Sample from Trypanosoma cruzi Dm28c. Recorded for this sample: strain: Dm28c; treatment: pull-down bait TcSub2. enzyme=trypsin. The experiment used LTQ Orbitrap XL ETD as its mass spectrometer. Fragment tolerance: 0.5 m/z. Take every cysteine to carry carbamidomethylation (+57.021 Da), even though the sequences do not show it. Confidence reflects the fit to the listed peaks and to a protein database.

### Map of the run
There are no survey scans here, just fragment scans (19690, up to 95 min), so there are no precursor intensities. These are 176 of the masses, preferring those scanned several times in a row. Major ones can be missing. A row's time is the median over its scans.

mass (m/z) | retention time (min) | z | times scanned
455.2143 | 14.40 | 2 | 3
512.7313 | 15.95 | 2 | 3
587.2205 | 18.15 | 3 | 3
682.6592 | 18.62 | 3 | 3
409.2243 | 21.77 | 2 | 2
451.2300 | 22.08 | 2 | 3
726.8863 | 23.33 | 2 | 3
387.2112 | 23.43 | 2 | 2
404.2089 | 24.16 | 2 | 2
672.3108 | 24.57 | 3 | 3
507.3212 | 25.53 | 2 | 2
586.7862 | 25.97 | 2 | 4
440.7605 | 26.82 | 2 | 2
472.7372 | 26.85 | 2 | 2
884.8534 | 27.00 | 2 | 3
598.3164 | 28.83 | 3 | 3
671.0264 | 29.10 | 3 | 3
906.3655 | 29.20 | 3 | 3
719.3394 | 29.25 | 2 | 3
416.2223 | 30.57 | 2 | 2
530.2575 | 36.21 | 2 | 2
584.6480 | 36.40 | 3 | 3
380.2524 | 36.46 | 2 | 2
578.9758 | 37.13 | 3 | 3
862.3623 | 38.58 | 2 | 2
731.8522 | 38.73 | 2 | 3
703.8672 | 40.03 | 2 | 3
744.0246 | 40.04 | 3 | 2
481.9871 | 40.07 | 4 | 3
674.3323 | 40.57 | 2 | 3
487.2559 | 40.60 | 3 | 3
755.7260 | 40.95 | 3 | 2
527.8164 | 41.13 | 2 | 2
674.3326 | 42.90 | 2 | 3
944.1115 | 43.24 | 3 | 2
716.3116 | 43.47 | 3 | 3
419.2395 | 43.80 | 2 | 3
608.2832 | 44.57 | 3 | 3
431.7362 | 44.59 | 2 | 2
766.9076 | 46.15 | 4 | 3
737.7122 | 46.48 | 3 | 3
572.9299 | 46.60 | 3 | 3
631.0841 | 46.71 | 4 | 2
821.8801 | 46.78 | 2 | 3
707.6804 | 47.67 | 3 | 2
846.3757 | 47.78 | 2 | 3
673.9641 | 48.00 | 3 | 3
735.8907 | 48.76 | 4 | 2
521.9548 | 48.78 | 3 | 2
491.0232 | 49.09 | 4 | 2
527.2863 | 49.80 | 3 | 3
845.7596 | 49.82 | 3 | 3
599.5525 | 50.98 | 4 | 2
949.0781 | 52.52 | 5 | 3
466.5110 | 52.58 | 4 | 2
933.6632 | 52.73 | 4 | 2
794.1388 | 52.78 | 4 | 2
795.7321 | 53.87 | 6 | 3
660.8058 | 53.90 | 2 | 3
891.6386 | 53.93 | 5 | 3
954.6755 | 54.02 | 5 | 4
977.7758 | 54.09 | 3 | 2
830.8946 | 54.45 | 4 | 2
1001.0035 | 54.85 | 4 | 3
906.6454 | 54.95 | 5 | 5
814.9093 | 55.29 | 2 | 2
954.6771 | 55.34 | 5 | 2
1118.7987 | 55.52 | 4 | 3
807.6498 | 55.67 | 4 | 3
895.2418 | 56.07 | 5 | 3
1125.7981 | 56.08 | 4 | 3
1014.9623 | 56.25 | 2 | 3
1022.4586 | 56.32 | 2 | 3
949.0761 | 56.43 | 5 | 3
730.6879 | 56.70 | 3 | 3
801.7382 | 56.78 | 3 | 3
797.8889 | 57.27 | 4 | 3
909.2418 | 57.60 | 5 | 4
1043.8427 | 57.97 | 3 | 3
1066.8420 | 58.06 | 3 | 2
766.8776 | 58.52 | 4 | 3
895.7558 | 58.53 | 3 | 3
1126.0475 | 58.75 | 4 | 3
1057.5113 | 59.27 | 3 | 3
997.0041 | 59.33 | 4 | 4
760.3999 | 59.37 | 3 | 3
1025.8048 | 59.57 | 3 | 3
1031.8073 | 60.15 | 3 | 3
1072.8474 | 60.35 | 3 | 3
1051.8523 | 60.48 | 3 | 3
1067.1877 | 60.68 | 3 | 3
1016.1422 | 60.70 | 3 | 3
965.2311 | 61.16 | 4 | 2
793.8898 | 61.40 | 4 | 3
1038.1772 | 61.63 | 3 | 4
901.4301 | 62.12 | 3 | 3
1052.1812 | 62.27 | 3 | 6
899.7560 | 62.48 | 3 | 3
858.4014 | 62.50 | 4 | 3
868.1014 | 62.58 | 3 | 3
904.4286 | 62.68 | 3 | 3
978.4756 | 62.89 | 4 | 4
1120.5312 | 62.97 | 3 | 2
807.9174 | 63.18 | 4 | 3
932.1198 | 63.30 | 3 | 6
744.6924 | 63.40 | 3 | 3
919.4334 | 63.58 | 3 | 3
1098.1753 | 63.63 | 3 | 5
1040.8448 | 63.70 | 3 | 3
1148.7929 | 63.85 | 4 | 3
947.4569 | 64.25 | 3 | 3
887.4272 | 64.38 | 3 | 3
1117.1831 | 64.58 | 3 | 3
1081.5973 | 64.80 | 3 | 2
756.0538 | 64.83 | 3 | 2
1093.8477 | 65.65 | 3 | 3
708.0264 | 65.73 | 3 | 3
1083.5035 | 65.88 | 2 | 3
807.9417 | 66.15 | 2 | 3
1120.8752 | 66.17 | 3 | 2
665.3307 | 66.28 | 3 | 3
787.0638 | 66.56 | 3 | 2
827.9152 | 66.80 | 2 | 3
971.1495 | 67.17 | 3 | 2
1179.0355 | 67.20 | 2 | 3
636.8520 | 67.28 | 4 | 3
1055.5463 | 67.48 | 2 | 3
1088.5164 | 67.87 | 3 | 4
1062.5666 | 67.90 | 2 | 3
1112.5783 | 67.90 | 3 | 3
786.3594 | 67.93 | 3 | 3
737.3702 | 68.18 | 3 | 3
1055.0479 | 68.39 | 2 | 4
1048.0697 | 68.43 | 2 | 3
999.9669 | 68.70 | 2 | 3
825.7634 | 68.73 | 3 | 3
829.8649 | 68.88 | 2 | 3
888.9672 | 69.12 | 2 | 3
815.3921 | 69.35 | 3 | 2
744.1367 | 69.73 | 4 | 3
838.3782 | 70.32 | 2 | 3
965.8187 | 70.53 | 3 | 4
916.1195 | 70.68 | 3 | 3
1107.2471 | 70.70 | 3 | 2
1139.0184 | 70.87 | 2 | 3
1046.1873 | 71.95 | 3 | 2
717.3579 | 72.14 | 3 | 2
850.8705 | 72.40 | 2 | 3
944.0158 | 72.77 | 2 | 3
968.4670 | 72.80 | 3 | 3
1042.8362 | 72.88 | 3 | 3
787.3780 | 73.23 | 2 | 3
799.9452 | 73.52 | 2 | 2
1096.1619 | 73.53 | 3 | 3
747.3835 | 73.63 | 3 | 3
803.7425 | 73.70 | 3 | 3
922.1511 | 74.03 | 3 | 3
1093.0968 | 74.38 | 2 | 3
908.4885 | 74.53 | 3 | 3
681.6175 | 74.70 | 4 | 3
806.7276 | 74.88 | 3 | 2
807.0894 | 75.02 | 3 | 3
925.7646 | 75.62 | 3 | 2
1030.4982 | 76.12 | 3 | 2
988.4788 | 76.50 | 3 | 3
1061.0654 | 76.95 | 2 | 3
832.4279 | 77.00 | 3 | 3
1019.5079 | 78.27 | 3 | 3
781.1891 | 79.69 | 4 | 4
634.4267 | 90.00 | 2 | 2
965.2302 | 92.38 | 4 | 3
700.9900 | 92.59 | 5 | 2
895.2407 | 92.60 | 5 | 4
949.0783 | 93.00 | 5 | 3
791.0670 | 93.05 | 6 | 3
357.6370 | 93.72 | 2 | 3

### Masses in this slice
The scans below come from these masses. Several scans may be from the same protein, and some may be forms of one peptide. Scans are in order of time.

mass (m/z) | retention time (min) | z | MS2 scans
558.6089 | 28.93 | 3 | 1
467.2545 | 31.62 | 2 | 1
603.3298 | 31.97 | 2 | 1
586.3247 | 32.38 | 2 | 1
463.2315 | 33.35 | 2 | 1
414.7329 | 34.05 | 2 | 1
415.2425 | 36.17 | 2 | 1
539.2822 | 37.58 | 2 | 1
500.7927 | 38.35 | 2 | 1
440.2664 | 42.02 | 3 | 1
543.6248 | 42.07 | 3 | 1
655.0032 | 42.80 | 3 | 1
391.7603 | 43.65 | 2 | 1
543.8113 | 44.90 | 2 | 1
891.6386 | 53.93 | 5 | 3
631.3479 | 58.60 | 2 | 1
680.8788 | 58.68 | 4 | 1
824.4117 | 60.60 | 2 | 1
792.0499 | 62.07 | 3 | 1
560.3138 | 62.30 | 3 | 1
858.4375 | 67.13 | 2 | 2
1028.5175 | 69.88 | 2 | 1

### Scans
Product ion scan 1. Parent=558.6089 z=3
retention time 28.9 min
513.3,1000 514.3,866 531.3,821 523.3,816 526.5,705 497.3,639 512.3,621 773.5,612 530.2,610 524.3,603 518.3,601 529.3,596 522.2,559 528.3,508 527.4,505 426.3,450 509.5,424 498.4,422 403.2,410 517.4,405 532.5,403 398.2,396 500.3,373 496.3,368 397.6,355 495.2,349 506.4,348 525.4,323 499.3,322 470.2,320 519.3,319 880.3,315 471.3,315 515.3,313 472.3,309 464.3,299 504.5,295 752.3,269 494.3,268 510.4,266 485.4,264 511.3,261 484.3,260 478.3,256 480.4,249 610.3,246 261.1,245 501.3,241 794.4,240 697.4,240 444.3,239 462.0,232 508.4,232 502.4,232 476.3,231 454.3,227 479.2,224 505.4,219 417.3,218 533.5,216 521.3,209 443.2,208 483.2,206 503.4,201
Ion assignments: 261.1 (y2); 397.6 (y7++); 398.2 (y3); 426.3 (y8++); 462.0 (y9++); 497.3 (y4); 508.4 (b4); 526.5 (y10++); 610.3 (y5); 697.4 (y6); 752.3 (b6); 773.5 (y14++); 794.4 (y7); 880.3 (b8)
Matches:
1. KSEYDEAGPSIVHNK	99%
Protein: Actin (P53477)

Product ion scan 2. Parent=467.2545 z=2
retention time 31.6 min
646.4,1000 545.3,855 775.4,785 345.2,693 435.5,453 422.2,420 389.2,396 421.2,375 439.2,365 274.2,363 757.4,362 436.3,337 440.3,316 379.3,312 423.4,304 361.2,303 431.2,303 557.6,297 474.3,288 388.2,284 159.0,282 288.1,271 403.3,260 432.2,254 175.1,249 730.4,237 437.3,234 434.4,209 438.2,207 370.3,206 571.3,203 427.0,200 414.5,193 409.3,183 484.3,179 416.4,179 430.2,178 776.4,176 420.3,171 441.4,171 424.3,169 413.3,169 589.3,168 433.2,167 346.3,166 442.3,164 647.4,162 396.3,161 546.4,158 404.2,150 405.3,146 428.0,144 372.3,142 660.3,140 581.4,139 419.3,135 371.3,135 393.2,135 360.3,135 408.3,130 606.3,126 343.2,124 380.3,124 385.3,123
Ion assignments: 159.0 (b2); 175.1 (y1); 274.2 (y2); 288.1 (b3); 345.2 (y3); 388.2 (y7++); 389.2 (b4); 545.3 (y5); 546.4 (y5 isotope); 571.3 (b6-H2O); 589.3 (b6); 646.4 (y6); 647.4 (y6 isotope); 660.3 (b7); 775.4 (y7); 776.4 (y7 isotope)
Matches:
1. SAETSLAVR	99%
Protein: Putative NUP-1 protein (C4B63_9g272, A0A2V2VSZ9)

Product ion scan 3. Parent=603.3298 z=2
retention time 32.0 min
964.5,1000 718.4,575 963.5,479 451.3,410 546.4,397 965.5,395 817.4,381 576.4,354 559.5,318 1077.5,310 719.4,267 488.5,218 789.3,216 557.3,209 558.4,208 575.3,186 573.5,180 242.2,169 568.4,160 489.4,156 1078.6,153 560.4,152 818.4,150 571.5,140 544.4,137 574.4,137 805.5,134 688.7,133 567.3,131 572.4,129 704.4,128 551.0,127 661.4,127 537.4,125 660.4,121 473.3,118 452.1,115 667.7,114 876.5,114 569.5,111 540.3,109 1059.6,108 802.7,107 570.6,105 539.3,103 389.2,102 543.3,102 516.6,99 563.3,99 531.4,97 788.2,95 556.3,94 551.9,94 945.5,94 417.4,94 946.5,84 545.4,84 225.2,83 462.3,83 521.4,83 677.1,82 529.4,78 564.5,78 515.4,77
Ion assignments: 225.2 (b2-NH3); 242.2 (b2); 389.2 (b3); 417.4 (y4); 488.5 (b4); 529.4 (y5-NH3); 539.3 (y10++); 546.4 (y5); 660.4 (b6); 661.4 (y6); 718.4 (y7); 719.4 (y7 isotope); 789.3 (b7); 817.4 (y8); 818.4 (y8 isotope); 964.5 (y9); 965.5 (y9 isotope); 1059.6 (b10); 1077.5 (y10); 1078.6 (y10 isotope)
Matches:
1. KLFVGDEAQAK	99%
Protein: Actin (P53477)

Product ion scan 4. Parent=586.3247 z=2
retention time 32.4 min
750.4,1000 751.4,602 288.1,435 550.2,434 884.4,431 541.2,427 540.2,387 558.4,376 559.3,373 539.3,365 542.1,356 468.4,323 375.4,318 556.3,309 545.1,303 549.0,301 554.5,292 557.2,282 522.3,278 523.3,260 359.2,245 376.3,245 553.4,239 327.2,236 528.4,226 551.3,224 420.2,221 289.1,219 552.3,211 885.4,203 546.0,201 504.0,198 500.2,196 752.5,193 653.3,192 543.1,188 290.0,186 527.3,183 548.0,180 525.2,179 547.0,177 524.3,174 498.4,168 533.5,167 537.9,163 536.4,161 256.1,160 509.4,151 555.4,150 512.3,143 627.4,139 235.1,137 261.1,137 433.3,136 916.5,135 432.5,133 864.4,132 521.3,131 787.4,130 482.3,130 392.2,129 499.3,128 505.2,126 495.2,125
Ion assignments: 256.1 (b2); 288.1 (y2); 498.4 (b4); 545.1 (y4); 627.4 (b5); 787.4 (y6); 884.4 (b7); 885.4 (b7 isotope); 916.5 (y7)
Matches:
1. VRELEQELR	90%
Protein: Putative NUP-1 protein (C4B63_9g272, A0A2V2VSZ9)

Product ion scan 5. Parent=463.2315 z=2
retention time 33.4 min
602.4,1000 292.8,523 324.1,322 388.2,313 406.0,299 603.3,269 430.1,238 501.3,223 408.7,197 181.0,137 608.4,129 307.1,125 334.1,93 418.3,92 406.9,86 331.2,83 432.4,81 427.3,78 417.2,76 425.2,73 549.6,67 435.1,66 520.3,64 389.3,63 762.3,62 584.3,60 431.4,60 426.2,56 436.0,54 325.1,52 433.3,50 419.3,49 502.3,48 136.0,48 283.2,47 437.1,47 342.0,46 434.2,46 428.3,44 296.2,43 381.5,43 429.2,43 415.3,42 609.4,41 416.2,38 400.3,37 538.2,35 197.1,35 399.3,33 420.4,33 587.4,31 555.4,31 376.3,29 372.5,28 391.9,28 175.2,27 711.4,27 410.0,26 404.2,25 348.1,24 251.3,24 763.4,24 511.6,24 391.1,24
Ion assignments: 175.2 (y1); 292.8 (y6-H2O++); 296.2 (a2); 307.1 (b2-NH3); 324.1 (b2); 331.2 (y3); 388.2 (y4); 389.3 (y4 isotope); 425.2 (b3); 501.3 (y5); 502.3 (y5 isotope); 520.3 (b4-H2O); 538.2 (b4); 584.3 (y6-H2O); 602.4 (y6); 603.3 (y6 isotope); 762.3 (y7); 763.4 (y7 isotope)
Matches:
1. YCTLGGVR	99%
Protein: Cathepsin B-like protease (tccb, O61066)

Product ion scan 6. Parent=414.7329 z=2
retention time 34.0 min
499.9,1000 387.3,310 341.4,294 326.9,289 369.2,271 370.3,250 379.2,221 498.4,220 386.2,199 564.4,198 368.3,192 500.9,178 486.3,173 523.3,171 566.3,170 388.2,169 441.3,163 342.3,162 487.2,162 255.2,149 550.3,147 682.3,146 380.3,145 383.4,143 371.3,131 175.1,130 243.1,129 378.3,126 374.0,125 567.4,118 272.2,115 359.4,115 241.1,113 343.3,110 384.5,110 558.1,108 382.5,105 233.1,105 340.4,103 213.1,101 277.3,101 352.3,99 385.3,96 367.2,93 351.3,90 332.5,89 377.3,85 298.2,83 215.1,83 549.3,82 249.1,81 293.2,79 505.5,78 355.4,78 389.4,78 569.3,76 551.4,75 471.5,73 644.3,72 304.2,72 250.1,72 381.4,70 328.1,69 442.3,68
Ion assignments: no assignments
Matches: unidentified

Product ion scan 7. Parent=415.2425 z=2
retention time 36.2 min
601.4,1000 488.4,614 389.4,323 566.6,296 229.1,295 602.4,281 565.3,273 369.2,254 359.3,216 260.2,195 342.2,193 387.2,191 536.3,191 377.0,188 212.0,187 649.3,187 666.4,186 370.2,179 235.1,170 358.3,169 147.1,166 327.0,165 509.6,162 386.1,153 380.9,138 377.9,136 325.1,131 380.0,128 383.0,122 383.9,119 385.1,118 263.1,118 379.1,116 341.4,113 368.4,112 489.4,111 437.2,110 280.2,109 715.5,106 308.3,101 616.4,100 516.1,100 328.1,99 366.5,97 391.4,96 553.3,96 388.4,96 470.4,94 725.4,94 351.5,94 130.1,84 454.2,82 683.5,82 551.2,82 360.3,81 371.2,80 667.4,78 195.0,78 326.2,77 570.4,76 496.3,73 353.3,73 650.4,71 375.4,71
Ion assignments: 147.1 (y1); 212.0 (b2-NH3); 229.1 (b2); 260.2 (y2); 325.1 (b3-NH3); 342.2 (b3); 358.3 (y6++); 359.3 (y3); 488.4 (y4); 489.4 (y4 isotope); 553.3 (b5-NH3); 570.4 (b5); 601.4 (y5); 602.4 (y5 isotope); 666.4 (b6-NH3); 667.4 (b6-NH3 isotope); 683.5 (b6); 715.5 (y6)
Matches:
1. NNLEVLK	99%
Protein: 60S ribosomal protein L13a (TCDM_07328, V5BAB2)

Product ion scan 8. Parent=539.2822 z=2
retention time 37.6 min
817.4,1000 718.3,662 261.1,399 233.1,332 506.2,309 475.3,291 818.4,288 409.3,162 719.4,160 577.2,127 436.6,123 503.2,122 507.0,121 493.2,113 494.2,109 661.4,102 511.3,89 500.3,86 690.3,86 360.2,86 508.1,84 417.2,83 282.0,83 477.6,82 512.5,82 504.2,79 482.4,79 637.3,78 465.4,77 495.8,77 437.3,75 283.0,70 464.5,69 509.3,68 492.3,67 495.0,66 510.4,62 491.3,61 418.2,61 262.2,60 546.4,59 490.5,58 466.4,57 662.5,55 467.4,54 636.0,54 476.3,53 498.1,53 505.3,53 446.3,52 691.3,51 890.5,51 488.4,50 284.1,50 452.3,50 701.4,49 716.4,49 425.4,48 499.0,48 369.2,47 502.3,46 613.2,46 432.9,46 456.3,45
Against scan 3, this peptide measures about 128.10 Da lighter. Shared peaks include scan 3's y5, y7 and y8. Moved by the same mass: scan 3's b3 to 261.1 (b2 here), b4 to 360.2 (b3 here).
Ion assignments: 233.1 (a2); 261.1 (b2); 360.2 (b3); 409.3 (y8++); 417.2 (y4 or b4); 546.4 (y5); 661.4 (y6 or b6); 718.3 (y7); 719.4 (y7 isotope); 817.4 (y8); 818.4 (y8 isotope)
Matches:
1. LFVGDEAQAK	99%
Protein: Actin (P53477)

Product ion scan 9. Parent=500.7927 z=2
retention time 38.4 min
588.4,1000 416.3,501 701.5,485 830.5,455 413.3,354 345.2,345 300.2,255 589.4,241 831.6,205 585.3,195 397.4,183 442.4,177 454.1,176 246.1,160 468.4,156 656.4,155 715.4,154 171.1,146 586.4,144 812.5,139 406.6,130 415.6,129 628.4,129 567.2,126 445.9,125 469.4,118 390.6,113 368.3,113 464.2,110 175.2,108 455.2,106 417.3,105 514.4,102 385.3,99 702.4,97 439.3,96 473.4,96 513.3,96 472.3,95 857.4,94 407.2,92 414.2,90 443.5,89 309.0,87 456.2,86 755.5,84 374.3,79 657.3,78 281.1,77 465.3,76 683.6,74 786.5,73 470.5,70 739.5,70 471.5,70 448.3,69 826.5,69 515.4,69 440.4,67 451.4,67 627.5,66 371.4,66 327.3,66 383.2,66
Ion assignments: 171.1 (b2); 175.2 (y1); 246.1 (y2); 300.2 (b3); 327.3 (y3-H2O); 345.2 (y3); 385.3 (a4); 413.3 (b4); 414.2 (b4 isotope); 416.3 (y4); 417.3 (y4 isotope); 451.4 (y9++); 514.4 (b5); 585.3 (b6); 588.4 (y6); 589.4 (y6 isotope); 628.4 (a7); 656.4 (b7); 657.3 (b7 isotope); 701.5 (y7); 702.4 (y7 isotope); 755.5 (b8); 812.5 (y8-H2O); 826.5 (b9); 830.5 (y8); 831.6 (y8 isotope)
Matches:
1. VAELTAAVAR	99%
Protein: Putative NUP-1 protein (C4B63_9g272, A0A2V2VSZ9)

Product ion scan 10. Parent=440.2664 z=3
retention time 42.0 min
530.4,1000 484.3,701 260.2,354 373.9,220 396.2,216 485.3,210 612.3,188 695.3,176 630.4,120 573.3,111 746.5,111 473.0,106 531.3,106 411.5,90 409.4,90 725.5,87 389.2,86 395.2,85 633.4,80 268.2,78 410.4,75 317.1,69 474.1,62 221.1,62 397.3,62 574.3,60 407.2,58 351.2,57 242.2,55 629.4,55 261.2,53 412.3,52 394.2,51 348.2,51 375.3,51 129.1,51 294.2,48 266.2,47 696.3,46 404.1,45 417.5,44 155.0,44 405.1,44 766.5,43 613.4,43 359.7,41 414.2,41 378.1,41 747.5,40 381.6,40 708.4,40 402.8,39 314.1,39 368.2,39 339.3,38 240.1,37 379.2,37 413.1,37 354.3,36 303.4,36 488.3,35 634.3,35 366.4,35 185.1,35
Ion assignments: 129.1 (y1-H2O); 242.2 (y2-H2O); 260.2 (y2); 266.2 (a2); 294.2 (b2); 317.1 (b5++); 373.9 (b6++); 473.0 (b8++); 530.4 (b9++); 573.3 (y5); 633.4 (b5); 634.3 (b5 isotope); 746.5 (b6); 747.5 (b6 isotope)
Matches:
1. HRPEIIVVDLK	99%
Protein: 60S ribosomal protein L13a (TCDM_07328, V5BAB2)

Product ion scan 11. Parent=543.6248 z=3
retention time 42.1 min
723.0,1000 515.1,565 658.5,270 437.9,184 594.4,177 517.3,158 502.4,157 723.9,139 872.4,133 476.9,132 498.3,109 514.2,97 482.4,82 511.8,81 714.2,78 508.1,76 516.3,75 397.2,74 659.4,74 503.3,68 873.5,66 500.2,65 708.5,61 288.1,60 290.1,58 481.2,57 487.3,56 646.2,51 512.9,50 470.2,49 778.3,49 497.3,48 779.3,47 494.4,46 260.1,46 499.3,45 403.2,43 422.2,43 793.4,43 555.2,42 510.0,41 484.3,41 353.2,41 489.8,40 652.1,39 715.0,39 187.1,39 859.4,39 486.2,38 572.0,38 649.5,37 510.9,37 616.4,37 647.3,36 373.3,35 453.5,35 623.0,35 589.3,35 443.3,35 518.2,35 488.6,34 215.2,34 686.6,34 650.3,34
Ion assignments: 437.9 (y7++); 482.4 (y12+++); 502.4 (y8++); 511.8 (b9-H2O++); 514.2 (y13-H2O+++); 555.2 (b5); 589.3 (y5); 594.4 (y10++); 658.5 (y11++); 723.0 (y12++)
Matches:
1. ALEQLAEERETLAR	99%
Protein: Putative NUP-1 protein (C4B63_9g272, A0A2V2VSZ9)

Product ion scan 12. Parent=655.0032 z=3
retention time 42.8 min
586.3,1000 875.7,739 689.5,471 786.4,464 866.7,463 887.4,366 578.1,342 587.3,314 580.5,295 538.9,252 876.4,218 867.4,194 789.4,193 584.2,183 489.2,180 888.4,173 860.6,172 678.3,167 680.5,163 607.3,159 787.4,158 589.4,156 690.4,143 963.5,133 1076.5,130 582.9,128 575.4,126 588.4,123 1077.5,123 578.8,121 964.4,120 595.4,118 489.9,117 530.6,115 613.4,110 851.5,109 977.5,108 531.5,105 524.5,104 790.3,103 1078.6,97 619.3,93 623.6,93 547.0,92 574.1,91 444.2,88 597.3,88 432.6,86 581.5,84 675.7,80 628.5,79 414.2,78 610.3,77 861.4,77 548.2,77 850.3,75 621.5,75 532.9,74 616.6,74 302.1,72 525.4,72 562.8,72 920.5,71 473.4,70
Ion assignments: 444.2 (y8++); 489.2 (y4); 538.9 (b10++); 580.5 (b11-H2O++); 586.3 (y5); 587.3 (y5 isotope); 589.4 (b11++); 607.3 (y11++); 680.5 (b13-H2O++); 689.5 (b13++); 786.4 (y7); 787.4 (y7 isotope); 850.3 (b8); 851.5 (b16-H2O++); 860.6 (b16++); 875.7 (y16++); 887.4 (y8); 888.4 (y8 isotope); 963.5 (b9); 1076.5 (b10)
Matches:
1. VNPESHSVLLTEAPMNPK	99%
Protein: Actin (P53477)

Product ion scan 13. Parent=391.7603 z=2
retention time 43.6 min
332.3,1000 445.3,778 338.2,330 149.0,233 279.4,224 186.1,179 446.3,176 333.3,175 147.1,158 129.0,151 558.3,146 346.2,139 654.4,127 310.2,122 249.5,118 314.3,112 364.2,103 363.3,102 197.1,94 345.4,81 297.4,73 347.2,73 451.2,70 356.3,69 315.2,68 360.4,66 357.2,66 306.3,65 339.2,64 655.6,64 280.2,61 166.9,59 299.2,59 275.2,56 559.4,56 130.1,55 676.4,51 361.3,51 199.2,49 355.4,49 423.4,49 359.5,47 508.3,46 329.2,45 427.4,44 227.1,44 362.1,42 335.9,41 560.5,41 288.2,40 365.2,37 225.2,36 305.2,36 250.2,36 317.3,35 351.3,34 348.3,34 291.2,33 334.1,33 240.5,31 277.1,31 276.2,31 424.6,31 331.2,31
Ion assignments: 129.0 (y1-H2O); 147.1 (y1); 197.1 (a2); 225.2 (b2); 275.2 (y2); 310.2 (a3); 314.3 (y3-H2O); 332.3 (y3); 338.2 (b3); 445.3 (y4); 446.3 (y4 isotope); 451.2 (b4); 508.3 (b5); 558.3 (y5); 559.4 (y5 isotope); 654.4 (y6-NH3); 655.6 (y6-NH3 isotope)
Matches:
1. (-17.03)-QLLLGKK	99%
Protein: 60S ribosomal protein L13a (TCDM_07328, V5BAB2)

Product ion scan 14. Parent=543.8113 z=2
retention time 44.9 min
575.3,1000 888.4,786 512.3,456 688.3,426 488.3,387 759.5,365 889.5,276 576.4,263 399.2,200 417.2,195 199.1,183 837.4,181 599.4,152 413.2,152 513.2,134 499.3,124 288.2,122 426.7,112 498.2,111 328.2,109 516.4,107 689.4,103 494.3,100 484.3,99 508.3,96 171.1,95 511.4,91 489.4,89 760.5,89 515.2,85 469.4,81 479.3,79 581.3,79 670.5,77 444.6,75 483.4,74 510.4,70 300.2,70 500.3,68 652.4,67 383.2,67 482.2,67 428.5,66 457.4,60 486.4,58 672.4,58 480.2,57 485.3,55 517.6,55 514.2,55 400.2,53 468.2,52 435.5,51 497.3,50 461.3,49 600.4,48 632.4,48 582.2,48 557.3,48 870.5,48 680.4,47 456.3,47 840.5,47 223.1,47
Ion assignments: 171.1 (a2); 199.1 (b2); 288.2 (y2); 300.2 (a3); 328.2 (b3); 399.2 (b4); 417.2 (y3); 484.3 (a5); 488.3 (y4); 489.4 (y4 isotope); 494.3 (y9++ or b5-H2O); 512.3 (b5); 513.2 (b5 isotope); 557.3 (y5-H2O); 575.3 (y5); 576.4 (y5 isotope); 581.3 (b6-H2O); 599.4 (b6); 600.4 (b6 isotope); 652.4 (b7-H2O); 688.3 (y6); 689.4 (y6 isotope); 759.5 (y7); 760.5 (y7 isotope); 870.5 (y8-H2O); 888.4 (y8); 889.5 (y8 isotope)
Matches:
1. VVEALSAELR	99%
Protein: Putative NUP-1 protein (C4B63_9g272, A0A2V2VSZ9)

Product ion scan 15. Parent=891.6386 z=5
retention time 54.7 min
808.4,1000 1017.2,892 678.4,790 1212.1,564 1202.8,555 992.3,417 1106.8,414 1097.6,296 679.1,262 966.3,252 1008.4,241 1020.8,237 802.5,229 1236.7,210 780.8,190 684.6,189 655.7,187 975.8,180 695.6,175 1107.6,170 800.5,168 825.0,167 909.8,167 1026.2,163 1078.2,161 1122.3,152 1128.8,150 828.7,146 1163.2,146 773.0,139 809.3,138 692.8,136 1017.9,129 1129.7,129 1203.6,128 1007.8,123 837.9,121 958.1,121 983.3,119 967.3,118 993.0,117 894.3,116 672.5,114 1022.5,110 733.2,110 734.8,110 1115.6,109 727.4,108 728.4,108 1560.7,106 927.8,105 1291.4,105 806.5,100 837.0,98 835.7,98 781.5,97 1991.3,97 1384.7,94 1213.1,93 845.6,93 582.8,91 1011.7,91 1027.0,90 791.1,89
Ion assignments: no assignments
Matches: unassigned

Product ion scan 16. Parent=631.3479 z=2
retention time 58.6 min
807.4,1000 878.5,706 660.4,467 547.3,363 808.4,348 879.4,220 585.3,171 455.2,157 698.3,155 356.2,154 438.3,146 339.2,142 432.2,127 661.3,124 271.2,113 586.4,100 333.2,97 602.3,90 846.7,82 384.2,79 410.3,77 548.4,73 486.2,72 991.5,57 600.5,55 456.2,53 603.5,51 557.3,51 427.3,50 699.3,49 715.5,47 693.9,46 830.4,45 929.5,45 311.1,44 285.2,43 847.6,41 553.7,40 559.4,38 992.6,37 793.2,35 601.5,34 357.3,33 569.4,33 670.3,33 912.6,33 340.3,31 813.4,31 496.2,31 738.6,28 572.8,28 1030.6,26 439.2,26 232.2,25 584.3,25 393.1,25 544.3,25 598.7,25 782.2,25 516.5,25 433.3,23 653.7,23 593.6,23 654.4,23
Ion assignments: no assignments
Matches: not identified

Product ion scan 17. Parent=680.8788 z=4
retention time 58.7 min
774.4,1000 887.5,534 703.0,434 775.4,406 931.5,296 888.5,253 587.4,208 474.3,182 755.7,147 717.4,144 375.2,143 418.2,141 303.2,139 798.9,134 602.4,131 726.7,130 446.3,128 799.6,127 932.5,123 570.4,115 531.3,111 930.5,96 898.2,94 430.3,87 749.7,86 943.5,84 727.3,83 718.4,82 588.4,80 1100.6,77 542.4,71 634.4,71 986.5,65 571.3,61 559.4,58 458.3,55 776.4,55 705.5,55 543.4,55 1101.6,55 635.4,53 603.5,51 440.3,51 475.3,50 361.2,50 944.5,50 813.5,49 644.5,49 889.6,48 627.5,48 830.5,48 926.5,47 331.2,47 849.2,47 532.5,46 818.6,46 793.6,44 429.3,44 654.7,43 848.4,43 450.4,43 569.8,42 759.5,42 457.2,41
Ion assignments: no assignments
Matches: no confident match

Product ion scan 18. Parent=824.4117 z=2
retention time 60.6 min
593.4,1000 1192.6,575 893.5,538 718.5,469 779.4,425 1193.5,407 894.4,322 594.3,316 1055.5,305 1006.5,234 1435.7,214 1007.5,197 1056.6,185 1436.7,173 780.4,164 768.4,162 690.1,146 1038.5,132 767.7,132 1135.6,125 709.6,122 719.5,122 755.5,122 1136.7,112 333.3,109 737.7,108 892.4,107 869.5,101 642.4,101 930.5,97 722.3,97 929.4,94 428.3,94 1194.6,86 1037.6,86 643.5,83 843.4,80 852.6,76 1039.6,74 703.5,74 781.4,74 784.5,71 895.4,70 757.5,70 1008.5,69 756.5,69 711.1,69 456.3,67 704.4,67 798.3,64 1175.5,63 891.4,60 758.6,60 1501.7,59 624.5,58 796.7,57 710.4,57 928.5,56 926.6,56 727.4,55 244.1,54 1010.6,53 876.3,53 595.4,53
Ion assignments: 333.3 (y2); 428.3 (a4); 456.3 (b4); 593.4 (y4); 594.3 (y4 isotope); 642.4 (b6); 690.1 (y11++); 718.5 (y12++); 722.3 (y5); 727.4 (a7); 755.5 (b7); 756.5 (b7 isotope); 779.4 (y6); 780.4 (y6 isotope); 852.6 (b8-NH3); 869.5 (b8); 893.5 (y7); 894.4 (y7 isotope); 926.6 (b9); 1006.5 (y8); 1037.6 (b10-H2O); 1038.5 (b10-NH3); 1039.6 (b10-NH3 isotope); 1055.5 (b10); 1056.6 (b10 isotope); 1135.6 (y9); 1136.7 (y9 isotope); 1175.5 (y10-NH3); 1192.6 (y10); 1193.5 (y10 isotope); 1435.7 (y12); 1436.7 (y12 isotope); 1501.7 (b13)
Matches:
1. IVGWGELNGEPYWK	99%
Protein: Cathepsin B-like protease (tccb, O61066)

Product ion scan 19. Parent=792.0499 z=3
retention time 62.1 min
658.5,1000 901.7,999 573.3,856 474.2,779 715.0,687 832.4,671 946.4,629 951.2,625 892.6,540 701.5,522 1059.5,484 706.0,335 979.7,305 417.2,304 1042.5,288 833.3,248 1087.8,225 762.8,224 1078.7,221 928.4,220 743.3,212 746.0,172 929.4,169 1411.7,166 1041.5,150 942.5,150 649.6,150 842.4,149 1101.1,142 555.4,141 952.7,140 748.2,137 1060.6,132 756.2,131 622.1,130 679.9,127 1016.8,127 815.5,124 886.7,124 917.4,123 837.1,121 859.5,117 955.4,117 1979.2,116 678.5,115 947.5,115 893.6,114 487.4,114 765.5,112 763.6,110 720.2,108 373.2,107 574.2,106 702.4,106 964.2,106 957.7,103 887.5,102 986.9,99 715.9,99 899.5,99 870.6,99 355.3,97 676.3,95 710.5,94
Ion assignments: 417.2 (y3); 474.2 (y4); 555.4 (y5-H2O or b5-H2O); 573.3 (y5); 574.2 (y5 isotope); 649.6 (y12-H2O++); 658.5 (y12++); 701.5 (y6); 702.4 (y6 isotope); 706.0 (y13-H2O++ or b13-H2O++); 715.0 (y13++); 762.8 (b14-H2O++); 832.4 (y7); 833.3 (y7 isotope); 892.6 (b16-H2O++ or y16-H2O++); 901.7 (y16++ or b16++); 928.4 (b8-H2O); 946.4 (b8); 947.5 (b8 isotope); 951.2 (b17++); 979.7 (b18++); 1041.5 (b9-H2O); 1042.5 (b9-NH3); 1059.5 (b9); 1060.6 (b9 isotope); 1078.7 (y19-H2O++); 1087.8 (y19++); 1411.7 (y13-NH3 or b13-H2O)
Matches:
1. TVNEEPFELPDGTIMQVGNQR	90%
Protein: Actin (P53477)

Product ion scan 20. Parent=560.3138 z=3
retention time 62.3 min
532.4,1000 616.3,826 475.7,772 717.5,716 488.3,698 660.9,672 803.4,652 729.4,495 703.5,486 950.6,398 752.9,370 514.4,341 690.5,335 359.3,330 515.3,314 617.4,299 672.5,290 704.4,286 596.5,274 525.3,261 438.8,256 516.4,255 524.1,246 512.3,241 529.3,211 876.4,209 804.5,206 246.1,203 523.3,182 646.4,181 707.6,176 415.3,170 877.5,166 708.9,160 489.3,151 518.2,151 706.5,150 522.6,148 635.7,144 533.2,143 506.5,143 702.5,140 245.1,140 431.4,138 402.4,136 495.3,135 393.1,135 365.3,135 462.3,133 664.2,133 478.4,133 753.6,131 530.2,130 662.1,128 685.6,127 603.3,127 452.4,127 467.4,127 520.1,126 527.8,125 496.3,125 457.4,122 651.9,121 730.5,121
Ion assignments: 246.1 (y2); 359.3 (y3); 402.4 (b7++); 438.8 (y7++); 475.7 (b8++); 488.3 (y4); 489.3 (y4 isotope); 495.3 (y8++); 532.4 (b9++); 596.5 (b10++); 603.3 (b5); 616.3 (y5); 617.4 (y5 isotope); 660.9 (b11++); 717.5 (b12++); 729.4 (y6); 730.5 (y6 isotope); 752.9 (b13++); 803.4 (b7); 804.5 (b7 isotope); 876.4 (y7); 950.6 (b8)
Matches:
1. RVSPYSIFLQELAR	99%
Protein: Kinetoplast-associated protein 3 (C3747_120g117, A0A2V2WCT0)

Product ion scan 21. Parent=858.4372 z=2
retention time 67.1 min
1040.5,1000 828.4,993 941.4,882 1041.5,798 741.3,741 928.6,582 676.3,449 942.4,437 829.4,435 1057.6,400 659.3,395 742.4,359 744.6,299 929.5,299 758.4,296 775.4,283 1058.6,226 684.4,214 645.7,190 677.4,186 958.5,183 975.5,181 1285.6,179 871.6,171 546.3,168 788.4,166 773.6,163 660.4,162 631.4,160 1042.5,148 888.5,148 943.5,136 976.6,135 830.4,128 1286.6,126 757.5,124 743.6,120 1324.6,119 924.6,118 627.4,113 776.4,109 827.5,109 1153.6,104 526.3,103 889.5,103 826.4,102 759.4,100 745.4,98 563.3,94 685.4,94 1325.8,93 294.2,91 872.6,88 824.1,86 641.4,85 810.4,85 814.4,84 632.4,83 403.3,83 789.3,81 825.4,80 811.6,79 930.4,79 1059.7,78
Ion assignments: 294.2 (y2); 526.3 (y4); 563.3 (b5); 627.4 (y5); 659.3 (b6-NH3); 660.4 (b6-NH3 isotope); 676.3 (b6); 677.4 (b6 isotope); 684.4 (y6); 685.4 (y6 isotope); 741.3 (y7); 742.4 (y7 isotope); 744.6 (y14++); 757.5 (b7-H2O); 758.4 (b7-NH3); 759.4 (b7-NH3 isotope); 775.4 (b7); 776.4 (b7 isotope); 810.4 (y8-H2O); 828.4 (y8); 829.4 (y8 isotope); 871.6 (b8-NH3); 872.6 (b8-NH3 isotope); 888.5 (b8); 889.5 (b8 isotope); 941.4 (y9); 942.4 (y9 isotope); 958.5 (b9-NH3); 975.5 (b9); 976.6 (b9 isotope); 1040.5 (y10); 1041.5 (y10 isotope); 1153.6 (y11); 1324.6 (y13); 1325.8 (y13 isotope)
Matches:
1. DLYGNIVLSGGTTMFK	99%
Protein: Actin (P53477)

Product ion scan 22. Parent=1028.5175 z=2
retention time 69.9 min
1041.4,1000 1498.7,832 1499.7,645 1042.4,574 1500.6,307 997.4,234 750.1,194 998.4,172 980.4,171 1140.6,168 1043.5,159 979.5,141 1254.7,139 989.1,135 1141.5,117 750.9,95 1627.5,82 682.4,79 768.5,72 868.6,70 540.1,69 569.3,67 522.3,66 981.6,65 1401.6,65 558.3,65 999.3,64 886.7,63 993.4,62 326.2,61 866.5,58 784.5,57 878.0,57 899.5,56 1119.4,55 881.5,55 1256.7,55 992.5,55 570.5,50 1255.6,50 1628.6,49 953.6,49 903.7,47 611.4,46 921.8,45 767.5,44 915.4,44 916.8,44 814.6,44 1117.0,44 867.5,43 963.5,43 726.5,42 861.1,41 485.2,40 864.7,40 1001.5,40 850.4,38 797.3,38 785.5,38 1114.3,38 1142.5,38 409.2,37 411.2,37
Ion assignments: 411.2 (b4-H2O); 540.1 (b5-H2O); 558.3 (b5); 611.4 (y5); 682.4 (y6); 750.1 (y13++); 784.5 (b7-H2O); 797.3 (y7); 899.5 (b8-NH3); 997.4 (b9-H2O); 998.4 (b9-H2O isotope); 1041.4 (y9); 1042.4 (y9 isotope); 1140.6 (y10); 1141.5 (y10 isotope); 1254.7 (y11); 1255.6 (y11 isotope); 1401.6 (y12); 1498.7 (y13); 1499.7 (y13 isotope); 1627.5 (y14); 1628.6 (y14 isotope)
Matches:
1. LTLTEPFNVPFDASTFEK	99%
Protein: Elongation initiation factor 2 alpha subunit (TCDM_00323, V5BSN3)

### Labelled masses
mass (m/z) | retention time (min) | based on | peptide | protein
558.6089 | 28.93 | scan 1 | KSEYDEAGPSIVHNK | Actin (P53477)
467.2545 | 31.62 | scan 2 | SAETSLAVR | Putative NUP-1 protein (A0A2V2VSZ9)
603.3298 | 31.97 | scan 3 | KLFVGDEAQAK | Actin (P53477)
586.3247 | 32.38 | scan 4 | VRELEQELR | Putative NUP-1 protein (A0A2V2VSZ9)
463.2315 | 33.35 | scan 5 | YCTLGGVR | tccb
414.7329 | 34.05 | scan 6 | not assigned | -
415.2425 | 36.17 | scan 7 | NNLEVLK | 60S ribosomal protein L13a (V5BAB2)
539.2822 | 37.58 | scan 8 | LFVGDEAQAK | Actin (P53477)
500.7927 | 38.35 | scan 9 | VAELTAAVAR | Putative NUP-1 protein (A0A2V2VSZ9)
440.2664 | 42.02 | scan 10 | HRPEIIVVDLK | 60S ribosomal protein L13a (V5BAB2)
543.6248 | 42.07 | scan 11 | ALEQLAEERETLAR | Putative NUP-1 protein (A0A2V2VSZ9)
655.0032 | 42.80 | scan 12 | VNPESHSVLLTEAPMNPK | Actin (P53477)
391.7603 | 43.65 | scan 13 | (-17.03)-QLLLGKK | 60S ribosomal protein L13a (V5BAB2)
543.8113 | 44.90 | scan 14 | VVEALSAELR | Putative NUP-1 protein (A0A2V2VSZ9)
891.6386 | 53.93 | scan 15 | not assigned | -
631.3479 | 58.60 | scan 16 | not assigned | -
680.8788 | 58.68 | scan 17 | not assigned | -
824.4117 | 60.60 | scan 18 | IVGWGELNGEPYWK | tccb
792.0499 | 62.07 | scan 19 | TVNEEPFELPDGTIMQVGNQR | Actin (P53477)
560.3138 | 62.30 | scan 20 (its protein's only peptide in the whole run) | RVSPYSIFLQELAR | Kinetoplast-associated protein 3 (A0A2V2WCT0) (rests on one peptide)
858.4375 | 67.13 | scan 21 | DLYGNIVLSGGTTMFK | Actin (P53477)
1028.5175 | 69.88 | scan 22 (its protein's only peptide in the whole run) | LTLTEPFNVPFDASTFEK | Elongation initiation factor 2 alpha subunit (V5BSN3) (rests on one peptide)

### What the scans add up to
- Scans 1, 3, 8, 12, 19 and 21: 6 peptides of Actin (P53477). These scans cover residues 52-62, 97-114, 234-254, 293-308 and 360-374 of its 376 residues.
- Scans 2, 4, 9, 11 and 14: 5 peptides of Putative NUP-1 protein (C4B63_9g272, A0A2V2VSZ9). These scans cover residues 627-636, 647-656, 728-736, 1006-1019 and 1141-1149 of its 3180 residues.
- Scans 5 and 18: 2 peptides of Cathepsin B-like protease (tccb, O61066). These scans cover residues 133-140 and 282-295 of its 333 residues.
- Scans 7, 10 and 13: 3 peptides of 60S ribosomal protein L13a (TCDM_07328, V5BAB2). These scans cover residues 80-90, 104-110 and 271-277 of its 282 residues.